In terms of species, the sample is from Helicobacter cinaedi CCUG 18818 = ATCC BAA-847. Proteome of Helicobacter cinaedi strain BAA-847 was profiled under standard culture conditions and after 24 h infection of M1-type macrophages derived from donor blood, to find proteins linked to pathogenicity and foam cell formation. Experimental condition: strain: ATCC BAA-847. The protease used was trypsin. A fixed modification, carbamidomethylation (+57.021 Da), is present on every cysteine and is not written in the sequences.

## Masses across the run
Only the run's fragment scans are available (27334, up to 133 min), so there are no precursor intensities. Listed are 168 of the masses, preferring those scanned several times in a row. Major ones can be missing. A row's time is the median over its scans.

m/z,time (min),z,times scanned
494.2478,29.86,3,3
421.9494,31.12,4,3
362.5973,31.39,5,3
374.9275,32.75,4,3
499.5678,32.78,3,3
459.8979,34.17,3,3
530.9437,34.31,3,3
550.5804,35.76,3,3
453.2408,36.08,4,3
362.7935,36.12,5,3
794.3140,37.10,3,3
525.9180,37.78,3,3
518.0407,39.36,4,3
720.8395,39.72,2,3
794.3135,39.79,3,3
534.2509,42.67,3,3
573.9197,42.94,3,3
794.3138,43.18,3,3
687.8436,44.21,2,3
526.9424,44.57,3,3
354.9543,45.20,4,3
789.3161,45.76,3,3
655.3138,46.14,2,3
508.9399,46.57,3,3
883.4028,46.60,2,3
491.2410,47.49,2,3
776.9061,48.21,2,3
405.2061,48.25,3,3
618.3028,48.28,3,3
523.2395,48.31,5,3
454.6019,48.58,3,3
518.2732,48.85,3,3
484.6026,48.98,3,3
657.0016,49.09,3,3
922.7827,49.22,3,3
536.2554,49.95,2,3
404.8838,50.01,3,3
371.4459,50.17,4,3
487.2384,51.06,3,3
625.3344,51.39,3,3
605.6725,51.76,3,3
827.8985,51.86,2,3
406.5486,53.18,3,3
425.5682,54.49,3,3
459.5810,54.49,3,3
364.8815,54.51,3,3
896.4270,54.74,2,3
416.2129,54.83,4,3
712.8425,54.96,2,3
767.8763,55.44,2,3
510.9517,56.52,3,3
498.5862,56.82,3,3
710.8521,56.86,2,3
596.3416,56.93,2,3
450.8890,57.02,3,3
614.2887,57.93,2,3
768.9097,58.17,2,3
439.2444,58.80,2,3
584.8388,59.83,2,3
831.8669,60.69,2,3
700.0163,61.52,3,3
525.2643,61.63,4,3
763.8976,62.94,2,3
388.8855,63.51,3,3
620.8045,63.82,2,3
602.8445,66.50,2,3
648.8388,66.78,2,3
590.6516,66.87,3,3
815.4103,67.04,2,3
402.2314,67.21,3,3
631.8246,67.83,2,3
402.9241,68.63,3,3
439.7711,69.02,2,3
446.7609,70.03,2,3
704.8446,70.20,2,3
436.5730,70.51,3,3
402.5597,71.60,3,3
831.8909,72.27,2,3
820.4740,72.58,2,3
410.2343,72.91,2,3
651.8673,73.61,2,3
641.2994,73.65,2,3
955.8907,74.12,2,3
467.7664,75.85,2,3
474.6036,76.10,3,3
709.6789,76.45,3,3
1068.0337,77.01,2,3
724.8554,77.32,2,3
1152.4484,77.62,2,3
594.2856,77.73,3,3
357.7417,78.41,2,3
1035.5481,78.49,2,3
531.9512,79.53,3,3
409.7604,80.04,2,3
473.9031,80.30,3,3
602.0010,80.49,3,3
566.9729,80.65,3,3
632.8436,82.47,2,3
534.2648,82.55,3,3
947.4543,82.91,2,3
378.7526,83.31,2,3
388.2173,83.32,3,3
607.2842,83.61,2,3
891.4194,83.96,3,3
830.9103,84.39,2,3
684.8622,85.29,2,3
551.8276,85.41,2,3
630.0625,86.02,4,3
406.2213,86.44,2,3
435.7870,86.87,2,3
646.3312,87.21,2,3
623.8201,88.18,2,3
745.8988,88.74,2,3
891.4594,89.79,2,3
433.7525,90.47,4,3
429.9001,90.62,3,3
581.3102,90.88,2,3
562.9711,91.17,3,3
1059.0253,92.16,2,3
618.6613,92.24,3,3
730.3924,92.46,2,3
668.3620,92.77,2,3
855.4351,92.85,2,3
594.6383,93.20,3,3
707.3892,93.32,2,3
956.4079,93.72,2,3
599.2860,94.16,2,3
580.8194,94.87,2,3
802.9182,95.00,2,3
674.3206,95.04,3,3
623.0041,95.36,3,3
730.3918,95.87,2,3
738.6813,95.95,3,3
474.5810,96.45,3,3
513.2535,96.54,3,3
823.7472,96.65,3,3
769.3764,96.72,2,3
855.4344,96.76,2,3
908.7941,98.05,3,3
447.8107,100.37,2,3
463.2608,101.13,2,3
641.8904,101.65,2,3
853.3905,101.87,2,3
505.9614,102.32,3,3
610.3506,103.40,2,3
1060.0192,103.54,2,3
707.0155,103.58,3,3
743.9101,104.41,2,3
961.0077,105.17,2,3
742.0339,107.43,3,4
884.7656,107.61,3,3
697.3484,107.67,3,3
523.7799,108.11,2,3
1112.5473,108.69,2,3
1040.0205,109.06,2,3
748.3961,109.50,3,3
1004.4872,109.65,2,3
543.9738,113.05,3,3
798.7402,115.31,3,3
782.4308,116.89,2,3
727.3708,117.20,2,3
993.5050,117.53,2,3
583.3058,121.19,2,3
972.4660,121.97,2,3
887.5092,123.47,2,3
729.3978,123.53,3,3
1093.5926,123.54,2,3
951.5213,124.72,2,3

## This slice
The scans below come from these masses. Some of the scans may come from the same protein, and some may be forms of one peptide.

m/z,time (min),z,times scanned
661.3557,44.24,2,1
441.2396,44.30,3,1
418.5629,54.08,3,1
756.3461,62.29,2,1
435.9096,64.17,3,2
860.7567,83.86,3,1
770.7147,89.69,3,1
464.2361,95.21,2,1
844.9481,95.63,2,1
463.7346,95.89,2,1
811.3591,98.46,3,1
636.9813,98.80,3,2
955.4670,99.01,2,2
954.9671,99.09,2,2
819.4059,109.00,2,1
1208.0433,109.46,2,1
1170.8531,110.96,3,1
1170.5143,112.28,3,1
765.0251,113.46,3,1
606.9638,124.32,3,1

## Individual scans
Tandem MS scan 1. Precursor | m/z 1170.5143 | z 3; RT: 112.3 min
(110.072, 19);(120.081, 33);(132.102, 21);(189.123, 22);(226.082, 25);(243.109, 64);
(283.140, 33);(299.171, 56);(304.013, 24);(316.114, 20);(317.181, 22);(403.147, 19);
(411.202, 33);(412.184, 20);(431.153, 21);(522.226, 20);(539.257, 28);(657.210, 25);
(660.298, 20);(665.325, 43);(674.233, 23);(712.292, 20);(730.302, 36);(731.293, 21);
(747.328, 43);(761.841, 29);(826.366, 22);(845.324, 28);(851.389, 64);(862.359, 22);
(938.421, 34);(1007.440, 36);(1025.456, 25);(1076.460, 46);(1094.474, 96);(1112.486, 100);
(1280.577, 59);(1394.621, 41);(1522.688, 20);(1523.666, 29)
Candidate sequences:
1. IDEGLHGESSSPANQQTSFFSDEALDSNNN[Deamidated]QGL [less likely, 35%]
2. IDEGLHGESSSPANQQTSFFSDEALDSNN[Deamidated]NQGL [less likely, 35%]
3. IDEGLHGESSSPANQQTSFFSDEALDSN[Deamidated]NNQGL [less likely, 15%]
The fragments leave the site open.
Protein: DUF904 domain-containing protein (HCBAA847_0526, A0AAI8MLH7)
Fragment matches (first sequence): {"imm H": 110.072, "imm F": 120.081, "y_1": 132.102, "y_2": 189.123, "internal-NQ": 243.109, "internal-PAN": 283.140, "y_3-H2O": 299.171, "internal-DEA": 316.114, "y_3": 317.181, "internal-SDEA": 403.147, "internal-DSNN": 431.153, "internal-PANQQ": 539.257, "y_6": 660.298, "b_6": 665.325, "y_7-NH3": 730.302, "y_7": 747.328, "b_15++": 761.841, "y_8-NH3": 845.324, "b_8": 851.389, "y_8": 862.359, "b_9": 938.421, "b_10-H2O": 1007.440, "b_10": 1025.456, "b_11-H2O": 1094.474, "b_11": 1112.486, "b_13": 1280.577, "b_14": 1394.621, "b_15": 1522.688}

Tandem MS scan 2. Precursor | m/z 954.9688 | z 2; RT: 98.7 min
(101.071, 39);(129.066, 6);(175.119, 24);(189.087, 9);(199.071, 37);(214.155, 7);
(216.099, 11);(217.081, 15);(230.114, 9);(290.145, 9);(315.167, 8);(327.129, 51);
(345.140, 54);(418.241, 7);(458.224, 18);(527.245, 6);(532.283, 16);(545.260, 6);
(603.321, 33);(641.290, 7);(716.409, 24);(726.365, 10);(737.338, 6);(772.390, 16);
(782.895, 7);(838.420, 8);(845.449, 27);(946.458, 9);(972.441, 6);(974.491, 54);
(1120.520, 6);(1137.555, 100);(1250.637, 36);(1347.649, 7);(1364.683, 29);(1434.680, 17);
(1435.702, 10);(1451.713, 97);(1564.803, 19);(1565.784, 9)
Candidate sequences:
1. DTQISNLYEEIANKDR [almost certain, 99%]
Protein: DUF904 domain-containing protein (HCBAA847_0526, A0AAI8MLH7)
Fragment matches: {"imm Q": 101.071, "y_1": 175.119, "a_2": 189.087, "b_2-H2O": 199.071, "b_2": 217.081, "internal-TQ": 230.114, "y_2": 290.145, "internal-ISN": 315.167, "b_3-H2O": 327.129, "b_3": 345.140, "y_3": 418.241, "b_4": 458.224, "b_5-H2O": 527.245, "y_4": 532.283, "b_5": 545.260, "y_5": 603.321, "b_6-H2O": 641.290, "y_6": 716.409, "y_12++": 726.365, "b_7": 772.390, "y_13++": 782.895, "y_14-NH3++": 838.420, "y_7": 845.449, "p-NH3++": 946.458, "y_8": 974.491, "y_9-NH3": 1120.520, "y_9": 1137.555, "y_10": 1250.637, "y_11-NH3": 1347.649, "y_11": 1364.683, "y_12-NH3": 1434.680, "y_12": 1451.713, "y_13": 1564.803}

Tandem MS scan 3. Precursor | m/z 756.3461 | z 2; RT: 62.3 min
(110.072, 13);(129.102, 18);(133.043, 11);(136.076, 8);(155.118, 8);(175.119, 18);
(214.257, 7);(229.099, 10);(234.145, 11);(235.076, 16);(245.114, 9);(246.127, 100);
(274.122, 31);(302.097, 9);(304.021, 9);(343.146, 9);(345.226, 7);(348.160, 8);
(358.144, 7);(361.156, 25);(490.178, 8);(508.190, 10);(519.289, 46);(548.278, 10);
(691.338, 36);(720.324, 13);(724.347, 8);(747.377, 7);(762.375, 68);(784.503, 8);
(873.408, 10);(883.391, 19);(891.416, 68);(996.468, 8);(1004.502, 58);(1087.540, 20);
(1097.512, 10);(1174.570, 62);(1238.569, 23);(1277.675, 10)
Candidate sequences:
1. CLSM[Oxidation]LEAGDSSGIR [almost certain, 99%]
Protein: TM2 domain protein (HCBAA847_2180, A0AAI8MPA2)
Fragment matches: {"a_1": 133.043, "y_1": 175.119, "internal-SM[Oxidation]": 235.076, "a_2": 246.127, "b_2": 274.122, "b_3-H2O": 343.146, "y_3": 345.226, "internal-LSM[Oxidation]": 348.160, "b_3": 361.156, "b_4-H2O": 490.178, "b_4": 508.190, "y_5": 519.289, "y_7": 691.338, "p-CH4SO++": 724.347, "y_8": 762.375, "y_9-H2O": 873.408, "y_9": 891.416, "y_10": 1004.502, "y_11-CH4SO": 1087.540, "y_12-CH4SO": 1174.570, "y_12": 1238.569}

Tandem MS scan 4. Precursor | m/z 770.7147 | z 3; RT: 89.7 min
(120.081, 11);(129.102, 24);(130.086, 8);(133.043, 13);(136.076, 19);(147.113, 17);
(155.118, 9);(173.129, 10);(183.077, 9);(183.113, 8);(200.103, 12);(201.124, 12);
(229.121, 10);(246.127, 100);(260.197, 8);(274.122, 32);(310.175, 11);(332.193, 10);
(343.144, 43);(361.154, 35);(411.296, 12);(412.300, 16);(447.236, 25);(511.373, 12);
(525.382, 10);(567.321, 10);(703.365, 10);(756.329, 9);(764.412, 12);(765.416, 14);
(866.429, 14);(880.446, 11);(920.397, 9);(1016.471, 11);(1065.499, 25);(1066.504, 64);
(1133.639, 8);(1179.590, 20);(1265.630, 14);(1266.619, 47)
Candidate sequences:
1. AQNETKDTQISNLYEEIANK as its M+1 isotope [highly likely, 90%]
Protein: DUF904 domain-containing protein (HCBAA847_0526, A0AAI8MLH7)
Fragment matches: {"y_1-H2O": 129.102, "y_1-NH3": 130.086, "imm Y": 136.076, "y_1": 147.113, "b_2-NH3": 183.077, "b_2": 200.103, "y_3": 332.193, "y_6": 703.365, "y_7": 866.429, "b_9": 1016.471}

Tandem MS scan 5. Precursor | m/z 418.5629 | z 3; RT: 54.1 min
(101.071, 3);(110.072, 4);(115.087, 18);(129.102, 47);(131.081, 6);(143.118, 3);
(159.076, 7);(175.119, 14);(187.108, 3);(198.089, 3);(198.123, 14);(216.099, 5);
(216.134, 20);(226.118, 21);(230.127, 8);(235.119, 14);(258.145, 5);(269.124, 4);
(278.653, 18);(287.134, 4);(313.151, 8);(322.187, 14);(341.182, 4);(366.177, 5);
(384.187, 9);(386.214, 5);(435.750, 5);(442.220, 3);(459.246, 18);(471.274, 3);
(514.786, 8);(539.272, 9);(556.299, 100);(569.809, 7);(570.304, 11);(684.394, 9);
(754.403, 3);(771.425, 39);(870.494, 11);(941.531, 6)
Candidate sequences: unassigned

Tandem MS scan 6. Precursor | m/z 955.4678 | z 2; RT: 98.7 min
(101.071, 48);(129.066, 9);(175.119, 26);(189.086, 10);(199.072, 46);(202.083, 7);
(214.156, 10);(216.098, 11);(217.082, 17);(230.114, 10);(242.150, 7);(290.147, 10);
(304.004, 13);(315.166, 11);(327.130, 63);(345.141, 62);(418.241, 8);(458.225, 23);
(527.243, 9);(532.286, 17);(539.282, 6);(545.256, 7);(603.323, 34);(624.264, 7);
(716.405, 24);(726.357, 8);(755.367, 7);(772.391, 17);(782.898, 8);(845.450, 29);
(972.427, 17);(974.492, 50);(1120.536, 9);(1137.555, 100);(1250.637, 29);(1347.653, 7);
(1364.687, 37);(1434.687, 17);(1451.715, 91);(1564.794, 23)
Candidate sequences:
1. DTQISNLYEEIANKDR as its M+1 isotope [almost certain, 99%]
Protein: DUF904 domain-containing protein (HCBAA847_0526, A0AAI8MLH7)
Fragment matches: {"imm Q": 101.071, "y_1": 175.119, "a_2": 189.086, "b_2-H2O": 199.072, "internal-SN": 202.083, "internal-QI-CO": 214.156, "b_2": 217.082, "internal-TQ": 230.114, "internal-QI": 242.150, "y_2": 290.147, "internal-ISN": 315.166, "b_3-H2O": 327.130, "b_3": 345.141, "y_3": 418.241, "b_4": 458.225, "b_5-H2O": 527.243, "y_4": 532.286, "b_5": 545.256, "y_5": 603.323, "y_6": 716.405, "y_12++": 726.357, "b_7": 772.391, "y_13++": 782.898, "y_7": 845.450, "y_8": 974.492, "y_9-NH3": 1120.536, "y_9": 1137.555, "y_10": 1250.637, "y_11-NH3": 1347.653, "y_11": 1364.687, "y_12-NH3": 1434.687, "y_12": 1451.715, "y_13": 1564.794}

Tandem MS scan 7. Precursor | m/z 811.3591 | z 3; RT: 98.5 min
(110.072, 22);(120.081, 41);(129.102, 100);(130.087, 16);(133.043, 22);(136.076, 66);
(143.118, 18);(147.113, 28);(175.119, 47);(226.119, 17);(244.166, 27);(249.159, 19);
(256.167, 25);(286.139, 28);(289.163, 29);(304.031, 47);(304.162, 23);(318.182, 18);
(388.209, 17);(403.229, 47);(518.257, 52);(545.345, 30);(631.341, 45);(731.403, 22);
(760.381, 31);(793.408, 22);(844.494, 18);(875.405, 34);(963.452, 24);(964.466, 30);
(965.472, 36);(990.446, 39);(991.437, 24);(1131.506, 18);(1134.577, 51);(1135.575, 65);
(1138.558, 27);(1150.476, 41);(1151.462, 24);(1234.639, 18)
Candidate sequences:
1. LKDGIFGICEM[Oxidation]CDDEIDVER as its M+2 isotope [almost certain, 98%]
Protein: DnaK suppressor protein (dksA, A0AAI8QH94)
Fragment matches: {"imm F": 120.081, "imm C(cam)": 133.043, "y_1": 175.119, "internal-DGI": 286.139, "y_2": 304.162, "internal-GIF": 318.182, "y_3": 403.229, "y_4": 518.257, "y_5": 631.341, "b_7": 731.403, "y_6": 760.381, "b_8": 844.494, "y_7": 875.405, "y_8": 990.446, "y_9": 1150.476}

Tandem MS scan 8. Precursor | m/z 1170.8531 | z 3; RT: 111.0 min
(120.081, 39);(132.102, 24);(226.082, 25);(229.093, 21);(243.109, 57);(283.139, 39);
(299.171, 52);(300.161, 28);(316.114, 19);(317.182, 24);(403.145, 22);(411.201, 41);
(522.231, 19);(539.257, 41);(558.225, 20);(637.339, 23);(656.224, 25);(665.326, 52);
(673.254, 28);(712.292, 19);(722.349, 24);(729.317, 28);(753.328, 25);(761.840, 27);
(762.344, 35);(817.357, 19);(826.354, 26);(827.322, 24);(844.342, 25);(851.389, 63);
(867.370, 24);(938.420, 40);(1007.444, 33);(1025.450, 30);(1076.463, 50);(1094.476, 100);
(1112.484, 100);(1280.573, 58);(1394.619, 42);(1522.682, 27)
Candidate sequences:
1. IDEGLHGESSSPANQQTSFFSDEALDSNNNQGL as its M+2 isotope [more likely than not, 80%]
Protein: DUF904 domain-containing protein (HCBAA847_0526, A0AAI8MLH7), if the peptide is right
Fragment matches: {"imm F": 120.081, "y_1": 132.102, "internal-NN": 229.093, "internal-NQ": 243.109, "internal-PAN": 283.139, "y_3-H2O": 299.171, "internal-DEA": 316.114, "y_3": 317.182, "internal-SDEA": 403.145, "internal-PANQ": 411.201, "internal-PANQQ": 539.257, "b_6": 665.326, "b_7": 722.349, "y_7-NH3": 729.317, "b_15-NH3++": 753.328, "b_15++": 761.840, "b_15++ isotope": 762.344, "b_16-NH3++": 817.357, "y_8-NH3": 844.342, "b_8": 851.389, "b_9": 938.420, "b_10-H2O": 1007.444, "b_10": 1025.450, "b_11-H2O": 1094.476, "b_11": 1112.484, "b_13": 1280.573, "b_14": 1394.619, "b_15": 1522.682}

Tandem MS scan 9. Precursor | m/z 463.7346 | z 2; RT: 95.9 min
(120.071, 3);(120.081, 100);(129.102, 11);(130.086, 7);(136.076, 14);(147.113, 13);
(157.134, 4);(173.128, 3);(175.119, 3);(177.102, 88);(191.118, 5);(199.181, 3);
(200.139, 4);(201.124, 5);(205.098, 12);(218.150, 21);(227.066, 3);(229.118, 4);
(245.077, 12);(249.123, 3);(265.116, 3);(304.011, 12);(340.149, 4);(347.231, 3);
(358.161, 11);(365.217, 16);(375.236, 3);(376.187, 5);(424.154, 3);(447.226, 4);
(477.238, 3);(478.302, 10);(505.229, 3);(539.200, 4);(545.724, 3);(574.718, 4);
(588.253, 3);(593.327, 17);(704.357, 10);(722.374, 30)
Candidate sequences:
1. GFEDLFAK [almost certain, 99%]
Protein: DUF904 domain-containing protein (HCBAA847_0526, A0AAI8MLH7)
Fragment matches: {"imm F": 120.081, "y_1-H2O": 129.102, "y_1-NH3": 130.086, "y_1": 147.113, "a_2": 177.102, "y_2-H2O": 200.139, "y_2-NH3": 201.124, "b_2": 205.098, "y_2": 218.150, "internal-ED-H2O": 227.066, "internal-DL": 229.118, "internal-ED": 245.077, "internal-EDL-H2O": 340.149, "internal-EDL": 358.161, "y_3": 365.217, "internal-DLF": 376.187, "internal-DLFA": 447.226, "y_4": 478.302, "internal-FEDL": 505.229, "y_5": 593.327, "y_6-H2O": 704.357, "y_6": 722.374}

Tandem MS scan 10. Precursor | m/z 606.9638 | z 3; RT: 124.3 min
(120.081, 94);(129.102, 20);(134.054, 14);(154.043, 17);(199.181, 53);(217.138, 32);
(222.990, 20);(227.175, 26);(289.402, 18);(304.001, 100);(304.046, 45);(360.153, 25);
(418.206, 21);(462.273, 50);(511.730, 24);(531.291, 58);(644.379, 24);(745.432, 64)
Candidate sequences:
1. MIDYQFFETLLNER [highly likely, 90%]
Protein: DnaK suppressor protein (dksA, A0AAI8QH94)
Fragment matches: {"imm F": 120.081, "internal-LL-CO": 199.181, "a_2": 217.138, "internal-LL": 227.175, "b_3": 360.153, "y_3": 418.206, "y_4": 531.291, "y_5": 644.379, "y_6": 745.432}

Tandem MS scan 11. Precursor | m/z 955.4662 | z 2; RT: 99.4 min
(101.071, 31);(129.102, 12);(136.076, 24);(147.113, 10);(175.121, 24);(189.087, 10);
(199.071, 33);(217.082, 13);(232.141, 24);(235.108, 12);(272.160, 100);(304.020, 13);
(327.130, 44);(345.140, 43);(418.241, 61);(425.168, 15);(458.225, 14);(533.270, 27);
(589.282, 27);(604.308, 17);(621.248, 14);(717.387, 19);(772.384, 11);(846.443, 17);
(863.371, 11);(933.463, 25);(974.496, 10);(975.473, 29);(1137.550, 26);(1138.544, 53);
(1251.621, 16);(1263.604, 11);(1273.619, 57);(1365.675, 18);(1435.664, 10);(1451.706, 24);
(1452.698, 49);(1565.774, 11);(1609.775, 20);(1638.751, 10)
Against scan 2, this peptide measures about 0.99 Da heavier. The peaks in common include that scan's b_2, b_3, b_4, b_7, y_1 and y_3. Shifted by that mass: scan 2's y_4 to 533.270, y_5 to 604.308, y_6 to 717.387, y_7 to 846.443, y_8 to 975.473.
Candidate sequences:
1. DTQISNLYEEIAN[Deamidated]KDR [highly likely, 90%]
Protein: DUF904 domain-containing protein (HCBAA847_0526, A0AAI8MLH7)
Fragment matches: {"imm Q": 101.071, "imm Y": 136.076, "y_1": 175.121, "a_2": 189.087, "b_2-H2O": 199.071, "b_2": 217.082, "b_3-H2O": 327.130, "b_3": 345.140, "y_3": 418.241, "b_4": 458.225, "y_4": 533.270, "y_5": 604.308, "y_6": 717.387, "b_7": 772.384, "y_7": 846.443, "y_8": 975.473, "y_9": 1138.544, "y_10": 1251.621, "y_11": 1365.675, "y_12-NH3": 1435.664, "y_12": 1452.698, "y_13": 1565.774}

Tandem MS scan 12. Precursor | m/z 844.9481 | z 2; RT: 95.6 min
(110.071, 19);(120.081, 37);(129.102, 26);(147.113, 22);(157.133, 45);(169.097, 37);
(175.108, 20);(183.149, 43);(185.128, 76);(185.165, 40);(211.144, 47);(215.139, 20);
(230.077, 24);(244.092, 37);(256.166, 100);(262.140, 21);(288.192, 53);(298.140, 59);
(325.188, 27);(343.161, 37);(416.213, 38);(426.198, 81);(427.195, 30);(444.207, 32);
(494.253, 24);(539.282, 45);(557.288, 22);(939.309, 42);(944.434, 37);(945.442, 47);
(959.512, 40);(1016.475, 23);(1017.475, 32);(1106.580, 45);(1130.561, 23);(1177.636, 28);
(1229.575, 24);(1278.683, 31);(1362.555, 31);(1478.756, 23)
Candidate sequences:
1. IPAETAFSLQQQLDK [almost certain, 99%]
Protein: TM2 domain protein (HCBAA847_2180, A0AAI8MPA2)
Fragment matches: {"imm F": 120.081, "y_1-H2O": 129.102, "y_1": 147.113, "a_2": 183.149, "b_2": 211.144, "y_2": 262.140, "internal-PAE": 298.140, "b_5-H2O": 494.253, "y_8": 959.512, "y_9": 1106.580, "y_10": 1177.636, "y_11": 1278.683, "y_13": 1478.756}

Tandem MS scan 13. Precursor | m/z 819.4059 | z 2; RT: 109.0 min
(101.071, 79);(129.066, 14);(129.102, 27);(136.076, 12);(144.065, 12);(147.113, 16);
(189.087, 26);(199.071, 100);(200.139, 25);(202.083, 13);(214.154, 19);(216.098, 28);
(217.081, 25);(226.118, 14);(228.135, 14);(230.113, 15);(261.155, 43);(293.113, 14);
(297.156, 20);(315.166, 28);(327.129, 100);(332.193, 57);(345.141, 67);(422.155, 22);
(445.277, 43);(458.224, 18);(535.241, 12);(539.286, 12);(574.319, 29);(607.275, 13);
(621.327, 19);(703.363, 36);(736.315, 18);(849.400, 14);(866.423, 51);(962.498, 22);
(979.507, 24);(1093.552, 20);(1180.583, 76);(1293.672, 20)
Relative to scan 2, the neutral mass is about 271.13 Da lighter. The peaks in common include that scan's b_2, b_3 and b_4. Moved by the same mass: scan 2's y_3 to 147.113 (y_1 here), y_4 to 261.155 (y_2 here), y_5 to 332.193 (y_3 here), y_6 to 445.277 (y_4 here), y_7 to 574.319 (y_5 here).
Candidate sequences:
1. DTQISNLYEEIANK [almost certain, 99%]
Protein: DUF904 domain-containing protein (HCBAA847_0526, A0AAI8MLH7)
Fragment matches: {"imm Q": 101.071, "y_1-H2O": 129.102, "imm Y": 136.076, "y_1": 147.113, "a_2": 189.087, "b_2-H2O": 199.071, "internal-NL-CO": 200.139, "internal-SN": 202.083, "b_2": 217.081, "internal-NL": 228.135, "internal-TQ": 230.113, "y_2": 261.155, "internal-YE": 293.113, "y_3-NH3": 315.166, "b_3-H2O": 327.129, "y_3": 332.193, "b_3": 345.141, "internal-YEE": 422.155, "y_4": 445.277, "b_4": 458.224, "internal-LYEE": 535.241, "y_5": 574.319, "y_6": 703.363, "y_7-NH3": 849.400, "y_7": 866.423, "y_8": 979.507, "y_9": 1093.552, "y_10": 1180.583, "y_11": 1293.672}

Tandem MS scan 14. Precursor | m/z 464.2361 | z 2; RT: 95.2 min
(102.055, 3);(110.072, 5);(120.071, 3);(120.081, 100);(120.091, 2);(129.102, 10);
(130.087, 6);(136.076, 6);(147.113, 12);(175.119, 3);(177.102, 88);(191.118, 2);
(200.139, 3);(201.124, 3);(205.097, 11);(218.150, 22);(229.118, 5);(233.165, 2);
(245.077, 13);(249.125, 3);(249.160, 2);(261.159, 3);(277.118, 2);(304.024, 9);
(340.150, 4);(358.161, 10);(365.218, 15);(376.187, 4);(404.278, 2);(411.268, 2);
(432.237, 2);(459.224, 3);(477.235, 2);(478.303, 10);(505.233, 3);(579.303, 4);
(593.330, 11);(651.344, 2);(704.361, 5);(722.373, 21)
Candidate sequences:
1. GFEDLFAK as its M+1 isotope [almost certain, 99%]
Protein: DUF904 domain-containing protein (HCBAA847_0526, A0AAI8MLH7)
Fragment matches: {"imm E": 102.055, "imm F": 120.081, "y_1-H2O": 129.102, "y_1-NH3": 130.087, "y_1": 147.113, "a_2": 177.102, "y_2-H2O": 200.139, "y_2-NH3": 201.124, "b_2": 205.097, "y_2": 218.150, "internal-DL": 229.118, "internal-LF-CO": 233.165, "internal-ED": 245.077, "internal-FE-CO": 249.125, "internal-LF": 261.159, "internal-FE": 277.118, "internal-EDL-H2O": 340.150, "internal-EDL": 358.161, "y_3": 365.218, "internal-DLF": 376.187, "y_4": 478.303, "internal-FEDL": 505.233, "y_5": 593.330, "y_6-H2O": 704.361, "y_6": 722.373}

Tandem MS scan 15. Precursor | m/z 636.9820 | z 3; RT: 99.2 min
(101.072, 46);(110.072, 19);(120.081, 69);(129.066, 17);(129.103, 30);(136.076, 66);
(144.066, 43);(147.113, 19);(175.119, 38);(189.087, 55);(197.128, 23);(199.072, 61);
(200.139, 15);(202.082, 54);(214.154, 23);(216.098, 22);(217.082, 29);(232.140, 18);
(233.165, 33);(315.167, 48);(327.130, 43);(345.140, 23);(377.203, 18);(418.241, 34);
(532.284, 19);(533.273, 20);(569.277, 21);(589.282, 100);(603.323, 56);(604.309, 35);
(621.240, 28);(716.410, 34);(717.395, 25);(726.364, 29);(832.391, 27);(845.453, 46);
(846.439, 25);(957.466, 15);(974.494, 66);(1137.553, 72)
The same neutral mass as scan 2, in a different charge state and at about the same time. The peaks in common include scan 2's y_3, y_4, y_5, y_6, y_7, y_8, y_9 and y_12++.
Candidate sequences:
1. DTQISNLYEEIANKDR [almost certain, 99%]
Protein: DUF904 domain-containing protein (HCBAA847_0526, A0AAI8MLH7)
Fragment matches: {"imm Q": 101.072, "imm Y": 136.076, "y_1": 175.119, "a_2": 189.087, "b_2-H2O": 199.072, "internal-SN": 202.082, "b_2": 217.082, "internal-ISN": 315.167, "b_3-H2O": 327.130, "b_3": 345.140, "y_3": 418.241, "y_4": 532.284, "y_9++": 569.277, "y_5": 603.323, "y_6": 716.410, "y_12++": 726.364, "y_7": 845.453, "y_8-NH3": 957.466, "y_8": 974.494, "y_9": 1137.553}

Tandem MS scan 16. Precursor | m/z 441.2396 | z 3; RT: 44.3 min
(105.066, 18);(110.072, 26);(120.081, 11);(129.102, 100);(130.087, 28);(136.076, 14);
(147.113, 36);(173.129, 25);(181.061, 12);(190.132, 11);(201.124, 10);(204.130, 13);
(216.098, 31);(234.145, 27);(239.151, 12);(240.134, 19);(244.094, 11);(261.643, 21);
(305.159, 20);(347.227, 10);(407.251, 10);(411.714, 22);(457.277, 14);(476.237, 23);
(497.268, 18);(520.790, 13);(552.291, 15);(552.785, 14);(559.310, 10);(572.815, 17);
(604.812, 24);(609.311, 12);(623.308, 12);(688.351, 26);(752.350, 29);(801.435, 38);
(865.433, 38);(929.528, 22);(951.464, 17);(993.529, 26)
Candidate sequences:
1. LSQKIEEM[Oxidation]LSK [almost certain, 99%]
Protein: DUF904 domain-containing protein (HCBAA847_0526, A0AAI8MLH7)
Fragment matches: {"y_1-H2O": 129.102, "y_1-NH3": 130.087, "y_1": 147.113, "a_2": 173.129, "b_2": 201.124, "y_2": 234.145, "y_3": 347.227, "b_4": 457.277, "y_8++": 497.268, "y_9-H2O++": 552.291, "y_9-NH3++": 552.785, "y_5-CH4SO": 559.310, "y_10-CH4SO++": 572.815, "y_10++": 604.812, "y_5": 623.308, "y_6-CH4SO": 688.351, "y_6": 752.350, "y_7-CH4SO": 801.435, "y_7": 865.433, "y_8-CH4SO": 929.528, "y_8": 993.529}

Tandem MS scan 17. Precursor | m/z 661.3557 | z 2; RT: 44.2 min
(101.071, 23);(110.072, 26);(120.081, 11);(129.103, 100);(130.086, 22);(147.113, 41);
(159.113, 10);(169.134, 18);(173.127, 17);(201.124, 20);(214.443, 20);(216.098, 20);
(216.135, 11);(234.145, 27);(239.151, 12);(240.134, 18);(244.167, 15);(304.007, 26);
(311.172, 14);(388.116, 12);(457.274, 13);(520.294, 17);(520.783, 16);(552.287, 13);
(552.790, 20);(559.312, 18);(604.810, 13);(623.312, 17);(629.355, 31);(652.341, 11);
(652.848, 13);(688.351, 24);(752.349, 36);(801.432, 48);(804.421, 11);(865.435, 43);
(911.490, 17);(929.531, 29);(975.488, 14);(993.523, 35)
The same neutral mass as scan 16, at another charge and at about the same time. The peaks in common include that scan's b_4, y_1, y_2, y_5, y_6, y_7, y_8 and y_10++.
Candidate sequences:
1. LSQKIEEM[Oxidation]LSK [almost certain, 99%]
Protein: DUF904 domain-containing protein (HCBAA847_0526, A0AAI8MLH7)
Fragment matches: {"imm Q": 101.071, "y_1-H2O": 129.103, "y_1-NH3": 130.086, "y_1": 147.113, "a_2": 173.127, "b_2": 201.124, "internal-SQ": 216.098, "y_2-H2O": 216.135, "y_2": 234.145, "b_3-H2O": 311.172, "b_4": 457.274, "y_9-H2O++": 552.287, "y_9-NH3++": 552.790, "y_5-CH4SO": 559.312, "y_10++": 604.810, "y_5": 623.312, "p-CH4SO++": 629.355, "p-H2O++": 652.341, "p-NH3++": 652.848, "y_6-CH4SO": 688.351, "y_6": 752.349, "y_7-CH4SO": 801.432, "y_7": 865.435, "y_8-CH4SO": 929.531, "b_8": 975.488, "y_8": 993.523}

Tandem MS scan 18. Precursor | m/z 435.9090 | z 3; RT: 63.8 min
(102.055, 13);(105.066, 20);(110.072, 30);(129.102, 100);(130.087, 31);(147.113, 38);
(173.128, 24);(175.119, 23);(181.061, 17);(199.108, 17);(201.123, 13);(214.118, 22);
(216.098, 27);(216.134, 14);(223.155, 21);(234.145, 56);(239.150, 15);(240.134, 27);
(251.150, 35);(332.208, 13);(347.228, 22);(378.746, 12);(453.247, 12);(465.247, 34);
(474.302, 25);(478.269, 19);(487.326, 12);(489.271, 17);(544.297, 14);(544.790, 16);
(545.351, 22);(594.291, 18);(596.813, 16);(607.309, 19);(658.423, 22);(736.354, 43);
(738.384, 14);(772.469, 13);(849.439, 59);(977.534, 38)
Against scan 17, this peptide measures about 15.99 Da lighter. Recurring here: that scan's b_2, y_1 and y_2. Shifted by that mass, divided by the ion's charge: that scan's y_5 to 607.309, y_6 to 736.354, y_7 to 849.439, y_8 to 977.534, y_10++ to 596.813.
Candidate sequences:
1. LSQKIEEMLSK [almost certain, 99%]
Protein: DUF904 domain-containing protein (HCBAA847_0526, A0AAI8MLH7)
Fragment matches: {"imm E": 102.055, "y_1-H2O": 129.102, "y_1-NH3": 130.087, "y_1": 147.113, "a_2": 173.128, "b_2": 201.123, "internal-SQ": 216.098, "y_2-H2O": 216.134, "y_2": 234.145, "y_3": 347.228, "y_4": 478.269, "y_8++": 489.271, "y_9-H2O++": 544.297, "y_9-NH3++": 544.790, "y_10++": 596.813, "y_5": 607.309, "y_6": 736.354, "y_7": 849.439, "y_8": 977.534}

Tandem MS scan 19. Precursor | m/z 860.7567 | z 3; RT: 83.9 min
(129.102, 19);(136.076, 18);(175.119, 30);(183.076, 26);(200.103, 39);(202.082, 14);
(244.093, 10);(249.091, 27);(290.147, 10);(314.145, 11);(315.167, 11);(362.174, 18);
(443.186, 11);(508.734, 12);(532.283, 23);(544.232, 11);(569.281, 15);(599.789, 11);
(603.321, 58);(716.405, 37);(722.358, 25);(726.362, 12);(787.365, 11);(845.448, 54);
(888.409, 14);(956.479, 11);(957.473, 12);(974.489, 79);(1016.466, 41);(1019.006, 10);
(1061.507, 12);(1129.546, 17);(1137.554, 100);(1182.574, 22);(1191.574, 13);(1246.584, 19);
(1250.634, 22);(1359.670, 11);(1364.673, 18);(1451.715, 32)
Relative to scan 15, this peptide measures about 671.32 Da heavier. Recurring here: scan 15's y_4, y_5, y_6, y_7, y_8, y_9, y_9++ and y_12++. Shifted by that mass: scan 15's b_2 to 888.409 (b_8 here), b_3 to 1016.466 (b_9 here).
Candidate sequences:
1. AQNETKDTQISNLYEEIANKDR [almost certain, 99%]
Protein: DUF904 domain-containing protein (HCBAA847_0526, A0AAI8MLH7)
Fragment matches: {"imm Y": 136.076, "y_1": 175.119, "b_2-NH3": 183.076, "b_2": 200.103, "internal-SN": 202.082, "internal-NE": 244.093, "y_2": 290.147, "b_3": 314.145, "internal-ISN": 315.167, "b_4": 443.186, "b_9++": 508.734, "y_4": 532.283, "b_5": 544.232, "y_9++": 569.281, "b_11-H2O++": 599.789, "y_5": 603.321, "y_6": 716.405, "b_13++": 722.358, "y_12++": 726.362, "b_7": 787.365, "y_7": 845.448, "b_8": 888.409, "y_8-H2O": 956.479, "y_8-NH3": 957.473, "y_8": 974.489, "b_9": 1016.466, "y_17++": 1019.006, "b_10": 1129.546, "y_9": 1137.554, "y_20-NH3++": 1182.574, "y_21-NH3++": 1246.584, "y_10": 1250.634, "y_11": 1364.673, "y_12": 1451.715}

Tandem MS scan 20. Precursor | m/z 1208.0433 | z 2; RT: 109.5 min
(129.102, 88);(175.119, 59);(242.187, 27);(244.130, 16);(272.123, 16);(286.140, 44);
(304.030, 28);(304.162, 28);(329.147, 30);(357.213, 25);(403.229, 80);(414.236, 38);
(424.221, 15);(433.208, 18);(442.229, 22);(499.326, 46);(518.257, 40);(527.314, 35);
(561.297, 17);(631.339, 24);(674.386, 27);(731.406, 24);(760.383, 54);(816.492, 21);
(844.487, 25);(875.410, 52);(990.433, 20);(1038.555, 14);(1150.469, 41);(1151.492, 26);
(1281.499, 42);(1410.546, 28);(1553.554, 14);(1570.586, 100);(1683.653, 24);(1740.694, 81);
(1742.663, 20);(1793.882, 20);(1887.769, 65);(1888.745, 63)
Candidate sequences:
1. LKDGIFGICEMCDDEIDVER as its M+1 isotope [almost certain, 99%]
Protein: DnaK suppressor protein (dksA, A0AAI8QH94)
Fragment matches: {"y_1": 175.119, "b_2": 242.187, "internal-KD": 244.130, "internal-DGI": 286.140, "y_2": 304.162, "b_3": 357.213, "y_3": 403.229, "b_4": 414.236, "internal-DGIF": 433.208, "a_5": 499.326, "y_4": 518.257, "b_5": 527.314, "y_5": 631.339, "b_6": 674.386, "b_7": 731.406, "y_6": 760.383, "a_8": 816.492, "b_8": 844.487, "y_7": 875.410, "y_8": 990.433, "y_9": 1150.469, "y_10": 1281.499, "y_11": 1410.546, "y_12-NH3": 1553.554, "y_12": 1570.586, "y_13": 1683.653, "y_14": 1740.694, "y_15": 1887.769}

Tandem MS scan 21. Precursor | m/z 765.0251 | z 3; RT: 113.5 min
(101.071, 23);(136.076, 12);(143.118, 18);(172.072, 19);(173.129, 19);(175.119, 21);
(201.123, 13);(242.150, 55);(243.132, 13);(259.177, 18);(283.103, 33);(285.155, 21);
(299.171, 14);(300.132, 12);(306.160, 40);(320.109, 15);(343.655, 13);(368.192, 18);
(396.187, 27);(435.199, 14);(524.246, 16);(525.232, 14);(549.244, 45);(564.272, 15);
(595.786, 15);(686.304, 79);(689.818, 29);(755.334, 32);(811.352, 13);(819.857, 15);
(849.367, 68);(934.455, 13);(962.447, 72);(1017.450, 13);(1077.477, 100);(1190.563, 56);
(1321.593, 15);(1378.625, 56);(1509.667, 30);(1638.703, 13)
Candidate sequences:
1. AGLQGNLEMGMIDLYHNEMR as its M+1 isotope [almost certain, 98%]
Protein: DnaK suppressor protein (dksA, A0AAI8QH94)
Fragment matches: {"a_2": 101.071, "imm Y": 136.076, "internal-GN": 172.072, "y_1": 175.119, "b_3": 242.150, "internal-LE": 243.132, "internal-GNL": 285.155, "internal-GLQ": 299.171, "internal-QGN": 300.132, "y_2": 306.160, "internal-MGM": 320.109, "y_5++": 343.655, "y_3": 435.199, "b_6-NH3": 524.246, "y_4": 549.244, "y_9++": 595.786, "y_5": 686.304, "y_11++": 689.818, "y_12++": 755.334, "y_13-NH3++": 811.352, "y_13++": 819.857, "y_6": 849.367, "y_7": 962.447, "y_17-NH3++": 1017.450, "y_8": 1077.477, "y_9": 1190.563, "y_10": 1321.593, "y_11": 1378.625, "y_12": 1509.667, "y_13": 1638.703}

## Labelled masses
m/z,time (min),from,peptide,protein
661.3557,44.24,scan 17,LSQKIEEM[Oxidation]LSK,DUF904 domain-containing protein (A0AAI8MLH7)
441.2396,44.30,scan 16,LSQKIEEM[Oxidation]LSK,DUF904 domain-containing protein (A0AAI8MLH7)
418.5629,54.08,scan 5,no label,-
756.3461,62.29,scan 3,CLSM[Oxidation]LEAGDSSGIR,TM2 domain protein (A0AAI8MPA2)
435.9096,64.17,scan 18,LSQKIEEMLSK,DUF904 domain-containing protein (A0AAI8MLH7)
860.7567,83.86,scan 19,AQNETKDTQISNLYEEIANKDR,DUF904 domain-containing protein (A0AAI8MLH7)
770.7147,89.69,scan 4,AQNETKDTQISNLYEEIANK as its M+1 isotope,DUF904 domain-containing protein (A0AAI8MLH7)
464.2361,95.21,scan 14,GFEDLFAK as its M+1 isotope,DUF904 domain-containing protein (A0AAI8MLH7)
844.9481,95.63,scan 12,IPAETAFSLQQQLDK,TM2 domain protein (A0AAI8MPA2)
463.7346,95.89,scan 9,GFEDLFAK,DUF904 domain-containing protein (A0AAI8MLH7)
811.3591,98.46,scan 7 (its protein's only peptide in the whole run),LKDGIFGICEM[Oxidation]CDDEIDVER as its M+2 isotope,dksA (rests on one peptide)
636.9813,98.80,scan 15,DTQISNLYEEIANKDR,DUF904 domain-containing protein (A0AAI8MLH7)
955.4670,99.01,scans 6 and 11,DTQISNLYEEIANKDR as its M+1 isotope,DUF904 domain-containing protein (A0AAI8MLH7)
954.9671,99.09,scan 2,DTQISNLYEEIANKDR,DUF904 domain-containing protein (A0AAI8MLH7)
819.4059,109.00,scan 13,DTQISNLYEEIANK,DUF904 domain-containing protein (A0AAI8MLH7)
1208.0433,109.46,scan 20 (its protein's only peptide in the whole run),LKDGIFGICEMCDDEIDVER as its M+1 isotope,dksA (rests on one peptide)
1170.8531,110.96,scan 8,IDEGLHGESSSPANQQTSFFSDEALDSNNNQGL as its M+2 isotope (uncertain),"DUF904 domain-containing protein (A0AAI8MLH7), if the peptide is right"
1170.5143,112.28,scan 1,IDEGLHGESSSPANQQTSFFSDEALDSNNN[Deamidated]QGL (site uncertain),DUF904 domain-containing protein (A0AAI8MLH7)
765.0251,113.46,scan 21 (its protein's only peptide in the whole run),AGLQGNLEMGMIDLYHNEMR as its M+1 isotope,dksA (rests on one peptide)
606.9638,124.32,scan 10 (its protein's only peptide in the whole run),MIDYQFFETLLNER,dksA (rests on one peptide)

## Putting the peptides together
- Scans 1, 2, 4, 6, 9, 11, 13, 14, 15, 16, 17, 18 and 19: 7 peptides of DUF904 domain-containing protein (HCBAA847_0526, A0AAI8MLH7). These scans cover residues 8-18 and 38-100 of its 100 residues. Scan 8 may belong here too.
- Scans 3 and 12: 2 peptides of TM2 domain protein (HCBAA847_2180, A0AAI8MPA2). These scans cover residues 16-30 and 146-159 of its 159 residues.
- Scans 7, 10, 20 and 21: 3 peptides of DnaK suppressor protein (dksA, A0AAI8QH94). These scans cover residues 1-14, 46-65 and 74-93 of its 118 residues.